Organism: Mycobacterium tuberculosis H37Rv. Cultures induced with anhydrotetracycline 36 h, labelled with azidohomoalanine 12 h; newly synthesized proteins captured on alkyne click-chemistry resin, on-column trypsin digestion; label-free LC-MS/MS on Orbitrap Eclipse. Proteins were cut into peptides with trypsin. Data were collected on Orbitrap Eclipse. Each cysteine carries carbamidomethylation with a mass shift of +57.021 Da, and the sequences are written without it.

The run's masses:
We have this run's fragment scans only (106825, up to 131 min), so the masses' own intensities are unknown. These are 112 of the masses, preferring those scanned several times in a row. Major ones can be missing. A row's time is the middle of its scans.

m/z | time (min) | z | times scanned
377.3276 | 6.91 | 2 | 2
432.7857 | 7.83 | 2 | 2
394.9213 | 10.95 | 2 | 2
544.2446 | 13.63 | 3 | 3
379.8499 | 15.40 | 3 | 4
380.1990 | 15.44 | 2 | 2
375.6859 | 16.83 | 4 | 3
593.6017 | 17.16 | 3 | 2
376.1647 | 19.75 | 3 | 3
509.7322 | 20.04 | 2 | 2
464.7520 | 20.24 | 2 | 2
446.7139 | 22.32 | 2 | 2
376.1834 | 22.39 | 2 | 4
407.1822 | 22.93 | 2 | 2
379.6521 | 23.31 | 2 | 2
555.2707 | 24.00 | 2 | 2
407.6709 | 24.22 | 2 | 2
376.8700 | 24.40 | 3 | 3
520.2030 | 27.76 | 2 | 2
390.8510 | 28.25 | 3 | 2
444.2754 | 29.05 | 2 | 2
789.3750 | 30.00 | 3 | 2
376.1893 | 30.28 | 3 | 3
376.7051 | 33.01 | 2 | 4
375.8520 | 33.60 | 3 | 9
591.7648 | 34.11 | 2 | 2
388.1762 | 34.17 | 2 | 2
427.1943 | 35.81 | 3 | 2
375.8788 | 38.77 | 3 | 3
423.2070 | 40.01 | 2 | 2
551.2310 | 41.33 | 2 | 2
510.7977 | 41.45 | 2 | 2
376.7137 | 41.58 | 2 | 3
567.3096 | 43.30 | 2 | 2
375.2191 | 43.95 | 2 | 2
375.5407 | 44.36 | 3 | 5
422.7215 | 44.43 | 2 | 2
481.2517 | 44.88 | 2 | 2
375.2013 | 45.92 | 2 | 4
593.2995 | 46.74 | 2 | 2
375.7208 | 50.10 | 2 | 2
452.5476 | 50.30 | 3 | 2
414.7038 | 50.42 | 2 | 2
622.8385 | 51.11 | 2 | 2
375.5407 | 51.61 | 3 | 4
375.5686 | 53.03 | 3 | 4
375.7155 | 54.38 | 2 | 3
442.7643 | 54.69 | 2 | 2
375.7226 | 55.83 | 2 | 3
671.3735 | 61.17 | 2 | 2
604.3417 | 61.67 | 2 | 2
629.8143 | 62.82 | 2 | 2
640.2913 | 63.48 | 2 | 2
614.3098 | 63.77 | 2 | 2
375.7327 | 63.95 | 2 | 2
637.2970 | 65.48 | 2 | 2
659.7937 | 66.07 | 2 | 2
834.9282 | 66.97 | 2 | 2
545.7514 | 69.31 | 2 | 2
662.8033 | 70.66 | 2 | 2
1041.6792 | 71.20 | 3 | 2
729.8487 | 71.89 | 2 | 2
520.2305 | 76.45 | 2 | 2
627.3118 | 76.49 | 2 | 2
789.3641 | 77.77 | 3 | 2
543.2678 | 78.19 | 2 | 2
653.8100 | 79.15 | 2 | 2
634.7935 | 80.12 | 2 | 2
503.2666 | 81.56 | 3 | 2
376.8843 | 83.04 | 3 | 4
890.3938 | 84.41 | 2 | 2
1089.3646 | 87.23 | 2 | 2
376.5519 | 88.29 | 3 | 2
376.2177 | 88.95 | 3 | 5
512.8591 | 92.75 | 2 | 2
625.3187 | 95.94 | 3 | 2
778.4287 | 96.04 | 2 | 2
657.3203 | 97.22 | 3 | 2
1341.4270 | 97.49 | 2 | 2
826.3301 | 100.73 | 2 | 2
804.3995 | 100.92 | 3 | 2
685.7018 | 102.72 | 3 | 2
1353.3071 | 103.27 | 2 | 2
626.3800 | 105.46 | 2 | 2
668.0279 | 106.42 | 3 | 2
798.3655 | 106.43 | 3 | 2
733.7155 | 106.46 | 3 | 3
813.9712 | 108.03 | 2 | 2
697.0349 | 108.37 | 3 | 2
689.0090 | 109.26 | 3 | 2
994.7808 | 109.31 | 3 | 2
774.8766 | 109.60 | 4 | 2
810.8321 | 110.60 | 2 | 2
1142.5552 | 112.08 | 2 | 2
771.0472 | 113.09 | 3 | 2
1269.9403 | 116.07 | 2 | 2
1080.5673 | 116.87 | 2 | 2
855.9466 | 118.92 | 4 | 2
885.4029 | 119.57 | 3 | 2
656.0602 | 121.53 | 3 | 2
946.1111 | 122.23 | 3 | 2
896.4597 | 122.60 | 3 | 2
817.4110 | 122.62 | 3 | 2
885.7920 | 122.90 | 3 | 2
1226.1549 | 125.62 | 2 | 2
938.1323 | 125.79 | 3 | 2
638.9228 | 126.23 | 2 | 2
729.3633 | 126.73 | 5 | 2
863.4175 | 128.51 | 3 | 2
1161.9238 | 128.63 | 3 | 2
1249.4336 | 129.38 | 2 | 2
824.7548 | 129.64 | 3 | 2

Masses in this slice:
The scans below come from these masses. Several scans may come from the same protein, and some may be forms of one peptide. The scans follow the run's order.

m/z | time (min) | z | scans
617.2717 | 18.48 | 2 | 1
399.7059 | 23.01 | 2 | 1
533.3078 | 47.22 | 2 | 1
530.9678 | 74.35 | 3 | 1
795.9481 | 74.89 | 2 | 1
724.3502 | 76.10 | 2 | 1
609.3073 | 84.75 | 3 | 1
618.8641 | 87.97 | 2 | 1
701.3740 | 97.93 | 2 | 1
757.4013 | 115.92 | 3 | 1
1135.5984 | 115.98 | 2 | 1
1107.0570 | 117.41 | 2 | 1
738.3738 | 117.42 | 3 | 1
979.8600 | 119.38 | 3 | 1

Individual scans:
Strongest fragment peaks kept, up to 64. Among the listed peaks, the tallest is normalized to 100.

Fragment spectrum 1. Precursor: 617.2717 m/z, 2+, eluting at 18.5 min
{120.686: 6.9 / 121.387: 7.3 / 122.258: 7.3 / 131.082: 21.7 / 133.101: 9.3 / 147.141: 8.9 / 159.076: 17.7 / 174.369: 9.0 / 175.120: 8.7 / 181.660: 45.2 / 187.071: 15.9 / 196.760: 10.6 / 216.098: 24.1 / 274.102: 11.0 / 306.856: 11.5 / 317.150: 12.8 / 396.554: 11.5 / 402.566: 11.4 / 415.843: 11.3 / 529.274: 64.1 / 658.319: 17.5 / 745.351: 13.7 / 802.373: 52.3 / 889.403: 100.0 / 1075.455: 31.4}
Top hit: SAGESGSEPAGER, 99%
Protein: Probable conserved membrane protein (Rv0361, O06311)
Assignments:
mz,ion
131.08,a_2
159.08,b_2
175.12,y_1
187.07,GE internal
216.10,b_3
274.10,GES internal
529.27,y_5
658.32,y_6
745.35,y_7
802.37,y_8
889.40,y_9
1075.46,y_11

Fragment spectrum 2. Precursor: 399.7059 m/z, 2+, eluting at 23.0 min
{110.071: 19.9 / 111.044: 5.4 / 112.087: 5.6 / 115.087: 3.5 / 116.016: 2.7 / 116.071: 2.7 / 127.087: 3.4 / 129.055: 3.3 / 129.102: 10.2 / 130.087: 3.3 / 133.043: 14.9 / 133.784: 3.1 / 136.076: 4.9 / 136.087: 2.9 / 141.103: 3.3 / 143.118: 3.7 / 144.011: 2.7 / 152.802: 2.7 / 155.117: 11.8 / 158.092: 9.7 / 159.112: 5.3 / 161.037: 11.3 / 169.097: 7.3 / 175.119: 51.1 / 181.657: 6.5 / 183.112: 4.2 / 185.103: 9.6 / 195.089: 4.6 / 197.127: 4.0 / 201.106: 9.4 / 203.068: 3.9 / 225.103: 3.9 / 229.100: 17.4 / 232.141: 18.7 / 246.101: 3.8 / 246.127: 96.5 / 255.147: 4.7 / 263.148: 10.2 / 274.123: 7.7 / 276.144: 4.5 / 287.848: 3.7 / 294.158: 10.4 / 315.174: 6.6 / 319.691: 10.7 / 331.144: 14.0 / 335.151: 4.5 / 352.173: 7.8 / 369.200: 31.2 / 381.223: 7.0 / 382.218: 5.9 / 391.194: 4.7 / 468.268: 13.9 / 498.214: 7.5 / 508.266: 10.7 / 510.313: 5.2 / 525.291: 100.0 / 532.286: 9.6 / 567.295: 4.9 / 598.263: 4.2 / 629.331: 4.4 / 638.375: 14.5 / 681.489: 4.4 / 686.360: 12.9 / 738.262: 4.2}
Top hit: CLGVHGR, 99%
Protein: L-threonine dehydratase biosynthetic IlvA (ilvA, P9WG95)
Assignments:
mz,ion
110.07,imm. H
112.09,imm. R-NH3
133.04,a_1
158.09,y_1-NH3
175.12,y_1
195.09,HG internal
232.14,y_2
246.13,a_2
263.15,y_5²⁺
274.12,b_2
294.16,GVH internal
319.69,y_6²⁺
331.14,b_3
352.17,y_3-NH3
369.20,y_3
391.19,parent-NH3²⁺
468.27,y_4
508.27,y_5-NH3
525.29,y_5
638.38,y_6

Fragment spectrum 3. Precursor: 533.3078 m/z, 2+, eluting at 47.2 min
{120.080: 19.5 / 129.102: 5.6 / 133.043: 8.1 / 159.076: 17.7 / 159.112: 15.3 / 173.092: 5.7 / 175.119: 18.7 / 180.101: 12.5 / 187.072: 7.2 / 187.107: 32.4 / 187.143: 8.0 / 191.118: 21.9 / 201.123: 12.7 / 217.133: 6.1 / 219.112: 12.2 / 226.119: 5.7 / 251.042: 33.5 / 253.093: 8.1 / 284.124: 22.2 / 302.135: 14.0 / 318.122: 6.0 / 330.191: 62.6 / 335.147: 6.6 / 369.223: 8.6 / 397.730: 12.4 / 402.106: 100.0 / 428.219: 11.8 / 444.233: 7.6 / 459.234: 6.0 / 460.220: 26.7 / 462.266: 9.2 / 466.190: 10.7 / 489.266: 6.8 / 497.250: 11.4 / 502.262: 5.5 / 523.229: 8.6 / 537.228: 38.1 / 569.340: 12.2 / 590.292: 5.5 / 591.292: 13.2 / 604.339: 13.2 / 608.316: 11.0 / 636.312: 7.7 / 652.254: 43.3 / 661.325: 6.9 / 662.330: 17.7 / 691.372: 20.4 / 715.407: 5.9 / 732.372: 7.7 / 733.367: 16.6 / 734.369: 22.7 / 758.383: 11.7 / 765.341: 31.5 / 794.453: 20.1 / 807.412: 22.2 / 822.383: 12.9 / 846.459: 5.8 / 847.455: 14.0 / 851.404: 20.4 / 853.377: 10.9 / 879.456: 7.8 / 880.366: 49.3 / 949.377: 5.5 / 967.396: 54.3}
Top hit: TAVPQSIPPR, 90%
Protein: Probable conserved membrane protein (Rv0361, O06311)
Assignments:
mz,ion
173.09,b_2
175.12,y_1
369.22,y_3
397.73,y_7²⁺
569.34,y_5
Further peaks fit a co-eluting peptide: VSDLDAMCR, 2+, precursor 533.74. Ions: b_2 187.11, b_3 302.14, y_2 335.15, y_3 466.19, y_4 537.23, y_5 652.25, y_6 765.34, y_7 880.37, y_8 967.40

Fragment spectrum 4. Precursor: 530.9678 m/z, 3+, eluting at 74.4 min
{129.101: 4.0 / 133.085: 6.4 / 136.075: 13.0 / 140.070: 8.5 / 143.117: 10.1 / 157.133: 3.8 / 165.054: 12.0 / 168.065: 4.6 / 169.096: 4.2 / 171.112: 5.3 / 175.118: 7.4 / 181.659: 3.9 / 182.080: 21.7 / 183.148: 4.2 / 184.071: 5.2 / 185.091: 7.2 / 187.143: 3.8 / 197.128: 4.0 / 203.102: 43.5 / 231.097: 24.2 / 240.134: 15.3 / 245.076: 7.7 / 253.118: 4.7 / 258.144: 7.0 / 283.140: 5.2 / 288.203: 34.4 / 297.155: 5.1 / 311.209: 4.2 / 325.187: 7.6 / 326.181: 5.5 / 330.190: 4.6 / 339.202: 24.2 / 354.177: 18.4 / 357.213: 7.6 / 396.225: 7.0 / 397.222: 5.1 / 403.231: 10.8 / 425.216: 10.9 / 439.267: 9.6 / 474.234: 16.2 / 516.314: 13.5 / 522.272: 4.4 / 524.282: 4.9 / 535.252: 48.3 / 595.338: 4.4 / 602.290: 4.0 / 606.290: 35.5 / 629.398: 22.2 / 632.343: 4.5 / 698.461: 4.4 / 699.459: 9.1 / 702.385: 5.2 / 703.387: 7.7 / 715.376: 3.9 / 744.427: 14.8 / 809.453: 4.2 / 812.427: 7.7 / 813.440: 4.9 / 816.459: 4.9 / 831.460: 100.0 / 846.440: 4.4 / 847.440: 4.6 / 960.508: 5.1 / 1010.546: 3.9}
Top hit: IAPVVTPTPLQPSDR, 90%
Protein: L-threonine dehydratase biosynthetic IlvA (ilvA, P9WG95)
Assignments:
mz,ion
157.13,a_2
175.12,y_1
474.23,y_4
602.29,y_5
715.38,y_6
812.43,y_7
1010.55,y_9
Further peaks fit a co-eluting peptide: TESDLLDIR, 2+, precursor 531.28. Ions: b_2 231.10, y_2 288.20, y_3 403.23, y_4 516.31, y_5 629.40, y_6 744.43, y_7 831.46, y_8 960.51

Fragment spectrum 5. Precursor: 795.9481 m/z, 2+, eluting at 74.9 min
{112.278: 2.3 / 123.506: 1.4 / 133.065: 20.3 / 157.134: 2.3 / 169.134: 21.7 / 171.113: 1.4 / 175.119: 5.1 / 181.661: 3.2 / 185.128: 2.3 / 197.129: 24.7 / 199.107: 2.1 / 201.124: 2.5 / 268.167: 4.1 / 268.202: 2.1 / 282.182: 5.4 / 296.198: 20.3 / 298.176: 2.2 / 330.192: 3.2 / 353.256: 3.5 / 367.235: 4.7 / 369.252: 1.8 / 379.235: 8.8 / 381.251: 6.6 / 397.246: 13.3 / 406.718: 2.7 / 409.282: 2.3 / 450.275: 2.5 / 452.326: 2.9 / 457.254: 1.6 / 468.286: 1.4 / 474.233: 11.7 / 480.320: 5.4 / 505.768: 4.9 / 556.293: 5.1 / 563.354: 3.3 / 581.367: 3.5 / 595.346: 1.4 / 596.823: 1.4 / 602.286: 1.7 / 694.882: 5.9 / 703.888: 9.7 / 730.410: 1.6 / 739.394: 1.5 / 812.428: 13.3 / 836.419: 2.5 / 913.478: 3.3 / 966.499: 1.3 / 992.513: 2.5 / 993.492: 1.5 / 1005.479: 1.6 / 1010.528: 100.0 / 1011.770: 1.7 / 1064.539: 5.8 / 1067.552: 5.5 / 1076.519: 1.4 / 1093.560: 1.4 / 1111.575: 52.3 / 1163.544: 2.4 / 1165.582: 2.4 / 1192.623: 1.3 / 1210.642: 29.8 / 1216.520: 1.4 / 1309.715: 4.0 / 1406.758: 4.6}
The same neutral mass as scan 4, in a different charge state. Shared peaks include that scan's y_1, y_4, y_5, y_7 and y_9.
Top hit: IAPVVTPTPLQPSDR, 99%
Protein: L-threonine dehydratase biosynthetic IlvA (ilvA, P9WG95)
Assignments:
mz,ion
157.13,a_2
169.13,PV-CO internal
171.11,TP-CO internal
175.12,y_1
185.13,b_2
197.13,PV internal
199.11,TP internal
201.12,VT internal
268.17,APV internal
282.18,b_3
296.20,PVV internal
298.18,VTP internal
353.26,a_4
367.24,APVV internal
381.25,b_4
397.25,PVVT internal
406.72,y_7²⁺
452.33,a_5
474.23,y_4
480.32,b_5
505.77,y_9²⁺
556.29,y_10²⁺
563.35,b_6-H2O
581.37,b_6
595.35,PVVTPT internal
596.82,y_11-H2O²⁺
602.29,y_5
694.88,y_13-H2O²⁺
703.89,y_13²⁺
812.43,y_7
913.48,y_8
992.51,y_9-H2O
1010.53,y_9
1093.56,y_10-H2O
1111.58,y_10
1210.64,y_11
1309.72,y_12
1406.76,y_13

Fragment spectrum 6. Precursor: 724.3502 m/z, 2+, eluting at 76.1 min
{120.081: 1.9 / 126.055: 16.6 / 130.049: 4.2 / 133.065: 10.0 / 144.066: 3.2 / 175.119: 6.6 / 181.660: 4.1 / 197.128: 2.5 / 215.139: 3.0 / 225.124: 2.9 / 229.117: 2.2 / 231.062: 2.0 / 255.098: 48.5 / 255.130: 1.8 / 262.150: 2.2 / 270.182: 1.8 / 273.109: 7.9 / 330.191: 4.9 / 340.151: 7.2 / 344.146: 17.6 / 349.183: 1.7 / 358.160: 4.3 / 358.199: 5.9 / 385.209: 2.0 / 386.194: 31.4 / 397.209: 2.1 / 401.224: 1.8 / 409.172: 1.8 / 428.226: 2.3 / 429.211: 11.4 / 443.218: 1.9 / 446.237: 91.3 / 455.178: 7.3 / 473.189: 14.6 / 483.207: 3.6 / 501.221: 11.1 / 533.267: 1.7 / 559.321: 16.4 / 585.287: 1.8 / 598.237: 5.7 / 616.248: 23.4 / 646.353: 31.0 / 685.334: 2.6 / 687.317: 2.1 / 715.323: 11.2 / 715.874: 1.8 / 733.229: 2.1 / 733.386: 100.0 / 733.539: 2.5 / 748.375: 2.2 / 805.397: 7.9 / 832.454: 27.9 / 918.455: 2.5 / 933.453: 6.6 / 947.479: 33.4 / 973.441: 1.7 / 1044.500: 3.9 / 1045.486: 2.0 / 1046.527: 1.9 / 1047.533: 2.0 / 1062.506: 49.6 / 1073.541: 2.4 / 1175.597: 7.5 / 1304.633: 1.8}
Top hit: [Acetyl]-TELDDVSSLPSSR, 99%
Protein: S-adenosyl-L-methionine-dependent methyltransferase (A4S10_00159, A0A045HS11)
Assignments:
mz,ion
144.07,b_1
175.12,y_1
229.12,LD internal
231.06,DD internal
255.10,b_2-H2O
262.15,y_2
273.11,b_2
340.15,ELD-H2O internal
344.15,LDD internal
349.18,y_3
358.16,ELD internal
358.20,a_3
385.21,SSLP internal
386.19,b_3
428.23,y_4-H2O
429.21,y_4-NH3
443.22,LDDV internal
446.24,y_4
473.19,ELDD internal
483.21,b_4-H2O
501.22,b_4
559.32,y_5
598.24,b_5-H2O
616.25,b_5
646.35,y_6
687.32,a_6
715.32,b_6
733.39,y_7
832.45,y_8
947.48,y_9
1044.50,y_10-H2O
1045.49,y_10-NH3
1062.51,y_10
1175.60,y_11
1304.63,y_12

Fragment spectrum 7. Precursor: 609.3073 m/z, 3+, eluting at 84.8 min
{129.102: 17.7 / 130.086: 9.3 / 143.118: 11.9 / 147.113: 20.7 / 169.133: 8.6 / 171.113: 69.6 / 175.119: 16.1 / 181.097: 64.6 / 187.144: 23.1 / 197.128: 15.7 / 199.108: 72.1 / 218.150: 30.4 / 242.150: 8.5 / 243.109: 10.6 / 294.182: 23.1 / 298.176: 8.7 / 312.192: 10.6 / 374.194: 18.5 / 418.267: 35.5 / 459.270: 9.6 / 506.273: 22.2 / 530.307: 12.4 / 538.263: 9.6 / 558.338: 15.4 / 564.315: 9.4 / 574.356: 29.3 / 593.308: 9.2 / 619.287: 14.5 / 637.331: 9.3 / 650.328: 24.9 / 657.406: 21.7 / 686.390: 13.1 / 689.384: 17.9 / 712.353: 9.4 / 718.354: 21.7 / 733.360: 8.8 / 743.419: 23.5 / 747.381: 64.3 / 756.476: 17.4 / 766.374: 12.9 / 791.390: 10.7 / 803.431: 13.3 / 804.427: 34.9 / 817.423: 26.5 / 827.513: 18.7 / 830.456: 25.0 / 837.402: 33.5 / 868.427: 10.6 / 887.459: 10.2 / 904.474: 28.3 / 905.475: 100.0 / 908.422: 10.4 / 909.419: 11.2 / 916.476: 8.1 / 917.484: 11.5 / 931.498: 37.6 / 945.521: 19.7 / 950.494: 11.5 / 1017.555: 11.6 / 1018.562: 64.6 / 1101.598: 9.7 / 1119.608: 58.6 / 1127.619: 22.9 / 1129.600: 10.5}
Top hit: ATDIHVEALEPGSPAYR, 99%
Protein: L-threonine dehydratase biosynthetic IlvA (ilvA, P9WG95)
Assignments:
mz,ion
175.12,y_1
374.19,y_7²⁺
506.27,y_4
538.26,b_5
593.31,y_5
637.33,b_6
650.33,y_6
747.38,y_7
766.37,b_7
837.40,b_8
950.49,b_9
Further peaks fit a co-eluting peptide: AAVLASGMPVTSGGVQLNR, 3+, precursor 610.00. Ions: b_3 242.15, y_4 530.31, y_7 743.42, y_9 931.50, y_11 1127.62

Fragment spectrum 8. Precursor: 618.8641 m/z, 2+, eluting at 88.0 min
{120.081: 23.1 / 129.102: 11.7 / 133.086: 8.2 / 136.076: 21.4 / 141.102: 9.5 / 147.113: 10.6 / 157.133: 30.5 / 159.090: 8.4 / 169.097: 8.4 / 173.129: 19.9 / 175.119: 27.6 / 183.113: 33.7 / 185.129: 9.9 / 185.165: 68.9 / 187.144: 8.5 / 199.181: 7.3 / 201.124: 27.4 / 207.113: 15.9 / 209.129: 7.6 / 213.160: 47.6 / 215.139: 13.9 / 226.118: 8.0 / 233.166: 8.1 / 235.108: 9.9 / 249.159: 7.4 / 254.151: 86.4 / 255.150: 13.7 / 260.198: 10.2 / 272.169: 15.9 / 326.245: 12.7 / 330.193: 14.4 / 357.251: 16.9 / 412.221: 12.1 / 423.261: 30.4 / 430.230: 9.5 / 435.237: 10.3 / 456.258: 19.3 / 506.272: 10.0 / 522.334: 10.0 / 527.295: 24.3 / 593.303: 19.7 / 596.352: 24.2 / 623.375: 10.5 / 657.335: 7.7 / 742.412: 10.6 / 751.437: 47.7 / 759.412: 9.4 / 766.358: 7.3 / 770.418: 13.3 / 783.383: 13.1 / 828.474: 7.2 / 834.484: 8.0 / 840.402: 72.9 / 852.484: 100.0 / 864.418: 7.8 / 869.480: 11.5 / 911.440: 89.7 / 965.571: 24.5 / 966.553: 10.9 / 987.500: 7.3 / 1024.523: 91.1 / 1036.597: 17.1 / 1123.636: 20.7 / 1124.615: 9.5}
Top hit: LSAITGATVYLK, 99%
Protein: L-threonine dehydratase biosynthetic IlvA (ilvA, P9WG95)
Assignments:
mz,ion
129.10,y_1-H2O
136.08,imm. Y
147.11,y_1
173.13,a_2
183.11,b_2-H2O
201.12,b_2
254.15,b_3-H2O
260.20,y_2
423.26,y_3
522.33,y_4
623.38,y_5
751.44,y_7
852.48,y_8
965.57,y_9
1036.60,y_10
1123.64,y_11

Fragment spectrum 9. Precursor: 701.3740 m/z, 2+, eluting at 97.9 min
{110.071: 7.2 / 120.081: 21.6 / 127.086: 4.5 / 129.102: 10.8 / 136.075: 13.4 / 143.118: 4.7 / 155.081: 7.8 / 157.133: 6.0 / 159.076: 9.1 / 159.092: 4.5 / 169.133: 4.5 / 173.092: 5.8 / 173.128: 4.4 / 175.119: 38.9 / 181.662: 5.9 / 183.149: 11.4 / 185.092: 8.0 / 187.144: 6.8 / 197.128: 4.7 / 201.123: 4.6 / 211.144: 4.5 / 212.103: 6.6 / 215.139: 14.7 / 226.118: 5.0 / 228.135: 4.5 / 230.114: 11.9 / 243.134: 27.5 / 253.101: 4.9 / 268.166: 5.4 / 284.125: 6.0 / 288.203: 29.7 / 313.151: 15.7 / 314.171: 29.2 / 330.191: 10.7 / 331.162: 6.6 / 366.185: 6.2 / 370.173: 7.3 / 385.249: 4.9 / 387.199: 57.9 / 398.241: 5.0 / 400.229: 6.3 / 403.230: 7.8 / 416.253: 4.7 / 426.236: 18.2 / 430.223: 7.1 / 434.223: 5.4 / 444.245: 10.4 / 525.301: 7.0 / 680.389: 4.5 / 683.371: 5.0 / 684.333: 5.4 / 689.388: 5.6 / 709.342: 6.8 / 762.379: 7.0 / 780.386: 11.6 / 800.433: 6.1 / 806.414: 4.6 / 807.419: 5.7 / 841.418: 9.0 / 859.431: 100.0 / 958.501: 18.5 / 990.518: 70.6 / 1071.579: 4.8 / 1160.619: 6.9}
Top hit: TGATLVPPFDDLR, 99%
Protein: L-threonine dehydratase biosynthetic IlvA (ilvA, P9WG95)
Assignments:
mz,ion
120.08,imm. F
155.08,AT-H2O internal
159.08,b_2
169.13,VP-CO internal
173.09,AT internal
175.12,y_1
187.14,TL-CO internal
197.13,VP internal
212.10,b_3-H2O
215.14,TL internal
230.11,b_3
288.20,y_2
313.15,b_4-H2O
331.16,b_4
403.23,y_3
416.25,a_5
426.24,b_5-H2O
430.22,y_7²⁺
444.25,b_5
525.30,b_6-H2O
762.38,y_6
841.42,y_7-H2O
859.43,y_7
958.50,y_8
1071.58,y_9
Further peaks fit a co-eluting peptide: IEAVPIAGFAQMR, 2+, precursor 701.88. Ions: b_2 243.13, b_3 314.17, y_6 709.34, y_7 780.39, y_9 990.52, y_11 1160.62

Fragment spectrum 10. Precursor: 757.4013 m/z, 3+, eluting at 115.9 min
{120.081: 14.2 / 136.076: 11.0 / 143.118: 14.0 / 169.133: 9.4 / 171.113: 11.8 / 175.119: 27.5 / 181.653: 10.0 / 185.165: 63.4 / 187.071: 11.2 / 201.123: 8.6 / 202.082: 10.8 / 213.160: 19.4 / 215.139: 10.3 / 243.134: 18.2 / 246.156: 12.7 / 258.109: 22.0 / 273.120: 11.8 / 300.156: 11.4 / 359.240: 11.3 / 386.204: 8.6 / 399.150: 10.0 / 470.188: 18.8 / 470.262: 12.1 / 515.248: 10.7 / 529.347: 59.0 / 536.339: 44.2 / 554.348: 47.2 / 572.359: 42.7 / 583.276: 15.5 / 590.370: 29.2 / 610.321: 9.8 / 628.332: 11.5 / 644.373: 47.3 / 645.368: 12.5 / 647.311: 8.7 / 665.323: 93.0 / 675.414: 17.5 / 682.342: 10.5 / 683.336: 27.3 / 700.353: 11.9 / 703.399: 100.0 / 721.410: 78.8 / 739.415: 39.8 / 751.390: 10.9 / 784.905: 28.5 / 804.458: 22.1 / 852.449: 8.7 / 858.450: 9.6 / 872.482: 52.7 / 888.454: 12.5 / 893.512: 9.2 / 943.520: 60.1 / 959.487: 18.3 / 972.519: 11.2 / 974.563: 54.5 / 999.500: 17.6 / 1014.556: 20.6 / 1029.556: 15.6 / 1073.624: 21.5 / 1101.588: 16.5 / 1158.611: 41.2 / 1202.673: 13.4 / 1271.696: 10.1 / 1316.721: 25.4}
Top hit: ETGEALVGIELGSAADLDGLLAR, 99%
Protein: L-threonine dehydratase biosynthetic IlvA (ilvA, P9WG95)
Assignments:
mz,ion
175.12,y_1
246.16,y_2
258.11,GEA internal
300.16,GIE internal
359.24,y_3
399.15,b_4-H2O
470.19,b_5-H2O
529.35,y_5
583.28,b_6-H2O
644.37,y_6
682.34,b_7-H2O
700.35,b_7
751.39,parent-H2O³⁺
852.45,b_9-H2O
872.48,y_8
943.52,y_9
999.50,b_10
1014.56,y_10
1101.59,y_11
1158.61,y_12
1271.70,y_13

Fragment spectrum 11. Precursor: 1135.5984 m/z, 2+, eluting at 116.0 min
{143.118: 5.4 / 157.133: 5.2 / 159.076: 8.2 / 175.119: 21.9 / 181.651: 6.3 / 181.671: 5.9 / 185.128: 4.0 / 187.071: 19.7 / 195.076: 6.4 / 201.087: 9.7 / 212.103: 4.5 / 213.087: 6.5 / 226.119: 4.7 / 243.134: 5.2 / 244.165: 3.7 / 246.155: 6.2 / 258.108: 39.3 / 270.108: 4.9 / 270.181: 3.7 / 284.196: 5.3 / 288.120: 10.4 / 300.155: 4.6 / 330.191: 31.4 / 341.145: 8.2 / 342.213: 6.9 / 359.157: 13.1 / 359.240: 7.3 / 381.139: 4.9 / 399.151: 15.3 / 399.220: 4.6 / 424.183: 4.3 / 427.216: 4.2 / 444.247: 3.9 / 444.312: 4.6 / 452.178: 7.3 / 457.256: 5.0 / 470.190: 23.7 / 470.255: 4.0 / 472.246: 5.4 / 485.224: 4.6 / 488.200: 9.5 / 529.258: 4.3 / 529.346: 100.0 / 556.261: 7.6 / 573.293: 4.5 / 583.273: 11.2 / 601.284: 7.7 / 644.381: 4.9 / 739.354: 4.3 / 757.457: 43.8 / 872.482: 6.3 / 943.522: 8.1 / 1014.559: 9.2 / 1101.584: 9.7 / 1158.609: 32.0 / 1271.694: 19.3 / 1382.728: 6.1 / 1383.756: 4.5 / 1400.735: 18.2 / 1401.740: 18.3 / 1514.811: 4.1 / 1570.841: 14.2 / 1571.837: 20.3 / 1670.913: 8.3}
The same neutral mass as scan 10, in a different charge state and at about the same time. The peaks in common include scan 10's y_5, y_6, y_8, y_9, y_10, y_11, y_12 and y_13.
Top hit: ETGEALVGIELGSAADLDGLLAR, 99%
Protein: L-threonine dehydratase biosynthetic IlvA (ilvA, P9WG95)
Assignments:
mz,ion
157.13,AL-CO internal
159.08,TG internal
175.12,y_1
185.13,AL internal
187.07,GE internal
201.09,EA internal
213.09,b_2-H2O
243.13,IE internal
246.16,y_2
258.11,GEA internal
270.11,b_3-H2O
270.18,LVG internal
284.20,ALV internal
288.12,b_3
300.16,GIE internal
342.21,y_3-NH3
359.16,TGEA internal
359.24,y_3
399.15,b_4-H2O
470.19,b_5-H2O
488.20,b_5
529.35,y_5
583.27,b_6-H2O
601.28,b_6
644.38,y_6
739.35,b_8-H2O
757.46,y_7
872.48,y_8
943.52,y_9
1014.56,y_10
1101.58,y_11
1158.61,y_12
1271.69,y_13
1382.73,y_14-H2O
1400.74,y_14
1401.74,y_14 iso1
1570.84,y_16
1571.84,y_16 iso1

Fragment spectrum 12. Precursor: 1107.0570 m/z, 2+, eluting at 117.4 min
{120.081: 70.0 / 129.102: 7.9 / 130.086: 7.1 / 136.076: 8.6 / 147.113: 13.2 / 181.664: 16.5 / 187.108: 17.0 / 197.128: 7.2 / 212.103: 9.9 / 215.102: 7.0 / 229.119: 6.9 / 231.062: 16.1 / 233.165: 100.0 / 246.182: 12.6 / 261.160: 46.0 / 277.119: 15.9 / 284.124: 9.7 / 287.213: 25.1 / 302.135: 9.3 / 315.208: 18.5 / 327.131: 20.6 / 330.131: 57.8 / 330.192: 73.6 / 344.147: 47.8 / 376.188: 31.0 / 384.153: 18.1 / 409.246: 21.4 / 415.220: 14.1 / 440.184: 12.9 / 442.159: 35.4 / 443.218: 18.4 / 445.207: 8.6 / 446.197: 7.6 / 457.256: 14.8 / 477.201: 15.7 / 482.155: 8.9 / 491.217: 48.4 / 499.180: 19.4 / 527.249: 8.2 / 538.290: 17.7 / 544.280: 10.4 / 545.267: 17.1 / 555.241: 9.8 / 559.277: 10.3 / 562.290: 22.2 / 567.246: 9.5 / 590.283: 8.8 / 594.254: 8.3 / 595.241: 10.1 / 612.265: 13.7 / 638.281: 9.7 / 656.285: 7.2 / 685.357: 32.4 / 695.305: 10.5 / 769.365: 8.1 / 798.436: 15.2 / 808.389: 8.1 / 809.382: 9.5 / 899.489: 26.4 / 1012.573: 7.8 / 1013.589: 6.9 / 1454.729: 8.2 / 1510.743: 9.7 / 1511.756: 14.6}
Top hit: FLDDVLGPNDDITLFEYVK, 99%
Protein: L-threonine dehydratase biosynthetic IlvA (ilvA, P9WG95)
Assignments:
mz,ion
120.08,imm. F
129.10,y_1-H2O
130.09,y_1-NH3
136.08,imm. Y
147.11,y_1
187.11,DV-CO internal
212.10,PN internal
215.10,DV internal
229.12,LD internal
231.06,DD internal
233.17,a_2
246.18,y_2
261.16,b_2
277.12,FE internal
327.13,PND internal
330.13,DDV internal
344.15,LDD internal
376.19,b_3
384.15,GPND internal
409.25,y_3
440.18,FEY internal
442.16,PNDD internal
443.22,LDDV internal
491.22,b_4
538.29,y_4
555.24,PNDDI internal
562.29,a_5
590.28,b_5
685.36,y_5
798.44,y_6
899.49,y_7
1012.57,y_8
1510.74,y_13
1511.76,y_13 iso1

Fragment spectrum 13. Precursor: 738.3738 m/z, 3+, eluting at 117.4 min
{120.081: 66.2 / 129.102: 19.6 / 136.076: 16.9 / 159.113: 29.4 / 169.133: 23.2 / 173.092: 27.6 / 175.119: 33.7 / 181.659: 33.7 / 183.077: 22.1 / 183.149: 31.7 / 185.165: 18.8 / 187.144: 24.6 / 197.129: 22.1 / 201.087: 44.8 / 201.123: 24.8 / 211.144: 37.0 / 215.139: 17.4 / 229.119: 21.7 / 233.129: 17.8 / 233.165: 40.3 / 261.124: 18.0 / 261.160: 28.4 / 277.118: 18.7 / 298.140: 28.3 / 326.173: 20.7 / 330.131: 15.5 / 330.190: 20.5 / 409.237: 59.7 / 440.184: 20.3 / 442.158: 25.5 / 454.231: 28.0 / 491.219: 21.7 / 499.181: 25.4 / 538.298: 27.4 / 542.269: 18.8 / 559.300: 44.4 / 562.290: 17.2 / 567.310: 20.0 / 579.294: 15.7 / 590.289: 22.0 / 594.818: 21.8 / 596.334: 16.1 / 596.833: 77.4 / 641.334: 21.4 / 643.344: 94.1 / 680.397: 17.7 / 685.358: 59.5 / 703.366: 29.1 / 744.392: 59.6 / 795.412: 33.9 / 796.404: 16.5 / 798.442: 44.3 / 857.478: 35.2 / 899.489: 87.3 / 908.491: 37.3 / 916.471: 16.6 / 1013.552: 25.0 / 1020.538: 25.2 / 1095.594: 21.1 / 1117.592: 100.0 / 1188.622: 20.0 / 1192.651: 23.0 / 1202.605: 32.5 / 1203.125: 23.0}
Same neutral mass as scan 12, in a different charge state and at about the same time. Shared peaks include scan 12's b_2, b_4, b_5, y_4, y_5, y_6 and y_7.
Top hit: FLDDVLGPNDDITLFEYVK, 99%
Protein: L-threonine dehydratase biosynthetic IlvA (ilvA, P9WG95)
Assignments:
mz,ion
120.08,imm. F
129.10,y_1-H2O
136.08,imm. Y
233.17,a_2
261.16,b_2
330.13,DDV internal
440.18,FEY internal
442.16,PNDD internal
491.22,b_4
538.30,y_4
562.29,a_5
590.29,b_5
685.36,y_5
703.37,b_6
798.44,y_6
899.49,y_7
Further peaks fit a co-eluting peptide: EAVPLMPVEQLLVETDAPYLTPHPHR, 4+, precursor 738.89. Ions: y_1 175.12, b_2 201.09, b_6 641.33, y_5 643.34, y_6 744.39, y_7 857.48, y_8 1020.54, y_9 1117.59

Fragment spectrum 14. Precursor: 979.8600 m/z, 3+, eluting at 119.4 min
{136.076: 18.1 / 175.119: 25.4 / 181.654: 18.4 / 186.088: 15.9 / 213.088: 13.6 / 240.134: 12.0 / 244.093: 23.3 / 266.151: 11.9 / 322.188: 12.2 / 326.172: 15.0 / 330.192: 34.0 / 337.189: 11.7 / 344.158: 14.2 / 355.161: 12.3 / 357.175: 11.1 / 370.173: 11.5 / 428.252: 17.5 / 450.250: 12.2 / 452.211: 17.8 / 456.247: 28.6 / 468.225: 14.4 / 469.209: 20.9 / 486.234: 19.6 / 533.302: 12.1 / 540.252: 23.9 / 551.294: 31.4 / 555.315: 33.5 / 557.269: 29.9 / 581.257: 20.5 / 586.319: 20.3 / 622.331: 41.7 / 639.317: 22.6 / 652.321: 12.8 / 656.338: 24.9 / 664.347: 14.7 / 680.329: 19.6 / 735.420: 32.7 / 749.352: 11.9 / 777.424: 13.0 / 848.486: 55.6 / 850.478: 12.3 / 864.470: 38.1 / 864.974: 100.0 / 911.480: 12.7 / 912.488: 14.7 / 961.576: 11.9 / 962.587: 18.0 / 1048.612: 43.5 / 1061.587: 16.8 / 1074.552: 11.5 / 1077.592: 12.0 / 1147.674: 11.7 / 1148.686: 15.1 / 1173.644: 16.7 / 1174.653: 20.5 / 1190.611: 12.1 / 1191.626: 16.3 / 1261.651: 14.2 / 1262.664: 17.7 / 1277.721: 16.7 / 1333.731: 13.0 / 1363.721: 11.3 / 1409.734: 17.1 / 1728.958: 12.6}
Top hit: ASNAAAAVPTTGVVPPAADEVSLLLATQFR, 99%
Protein: PE family protein PE31 (PE31, I6YG87)
Assignments:
mz,ion
175.12,y_1
240.13,PAA internal
266.15,PPA internal
322.19,y_2
337.19,PPAA internal
344.16,b_4
355.16,PAAD internal
357.18,PTTG internal
450.25,y_3
452.21,PPAAD internal
456.25,PTTGV internal
468.23,b_6-H2O
469.21,b_6-NH3
486.23,b_6
551.29,y_4
555.32,PTTGVV internal
557.27,b_7
581.26,PPAADE internal
622.33,y_5
639.32,b_8-NH3
656.34,b_8
735.42,y_6
848.49,y_7
864.47,y_16²⁺
961.58,y_8
1048.61,y_9
1147.67,y_10
1148.69,y_10 iso1
Further peaks fit a co-eluting peptide: TDQKLPDIYIAMGQTAENVAIMTGISR, 3+, precursor 979.50. Ions: y_5 533.30, b_5 586.32, y_6 664.35, b_8 911.48, b_9 1074.55, y_12 1261.65

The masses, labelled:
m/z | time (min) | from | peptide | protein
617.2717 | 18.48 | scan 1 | SAGESGSEPAGER | Probable conserved membrane protein (O06311)
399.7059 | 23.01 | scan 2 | CLGVHGR | ilvA
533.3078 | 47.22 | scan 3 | TAVPQSIPPR | Probable conserved membrane protein (O06311)
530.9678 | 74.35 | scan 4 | IAPVVTPTPLQPSDR | ilvA
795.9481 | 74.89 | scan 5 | IAPVVTPTPLQPSDR | ilvA
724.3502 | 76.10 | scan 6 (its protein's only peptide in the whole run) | [Acetyl]-TELDDVSSLPSSR | S-adenosyl-L-methionine-dependent methyltransferase (A0A045HS11) (rests on one peptide)
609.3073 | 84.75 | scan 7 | ATDIHVEALEPGSPAYR | ilvA
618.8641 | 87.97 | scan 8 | LSAITGATVYLK | ilvA
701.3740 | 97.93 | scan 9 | TGATLVPPFDDLR | ilvA
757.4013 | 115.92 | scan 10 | ETGEALVGIELGSAADLDGLLAR | ilvA
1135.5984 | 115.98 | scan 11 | ETGEALVGIELGSAADLDGLLAR | ilvA
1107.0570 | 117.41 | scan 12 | FLDDVLGPNDDITLFEYVK | ilvA
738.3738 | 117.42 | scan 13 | FLDDVLGPNDDITLFEYVK | ilvA
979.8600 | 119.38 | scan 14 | ASNAAAAVPTTGVVPPAADEVSLLLATQFR | PE31

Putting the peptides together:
- Scans 1 and 3: 2 peptides of Probable conserved membrane protein (Rv0361, O06311). These scans cover residues 10-22 and 112-121 of its 275 residues.
- Scans 2, 4, 5, 7, 8, 9, 10, 11, 12 and 13: 7 peptides of L-threonine dehydratase biosynthetic IlvA (ilvA, P9WG95). These scans cover residues 29-55, 104-110, 156-168, 362-380, 385-407 and 410-426 of its 429 residues.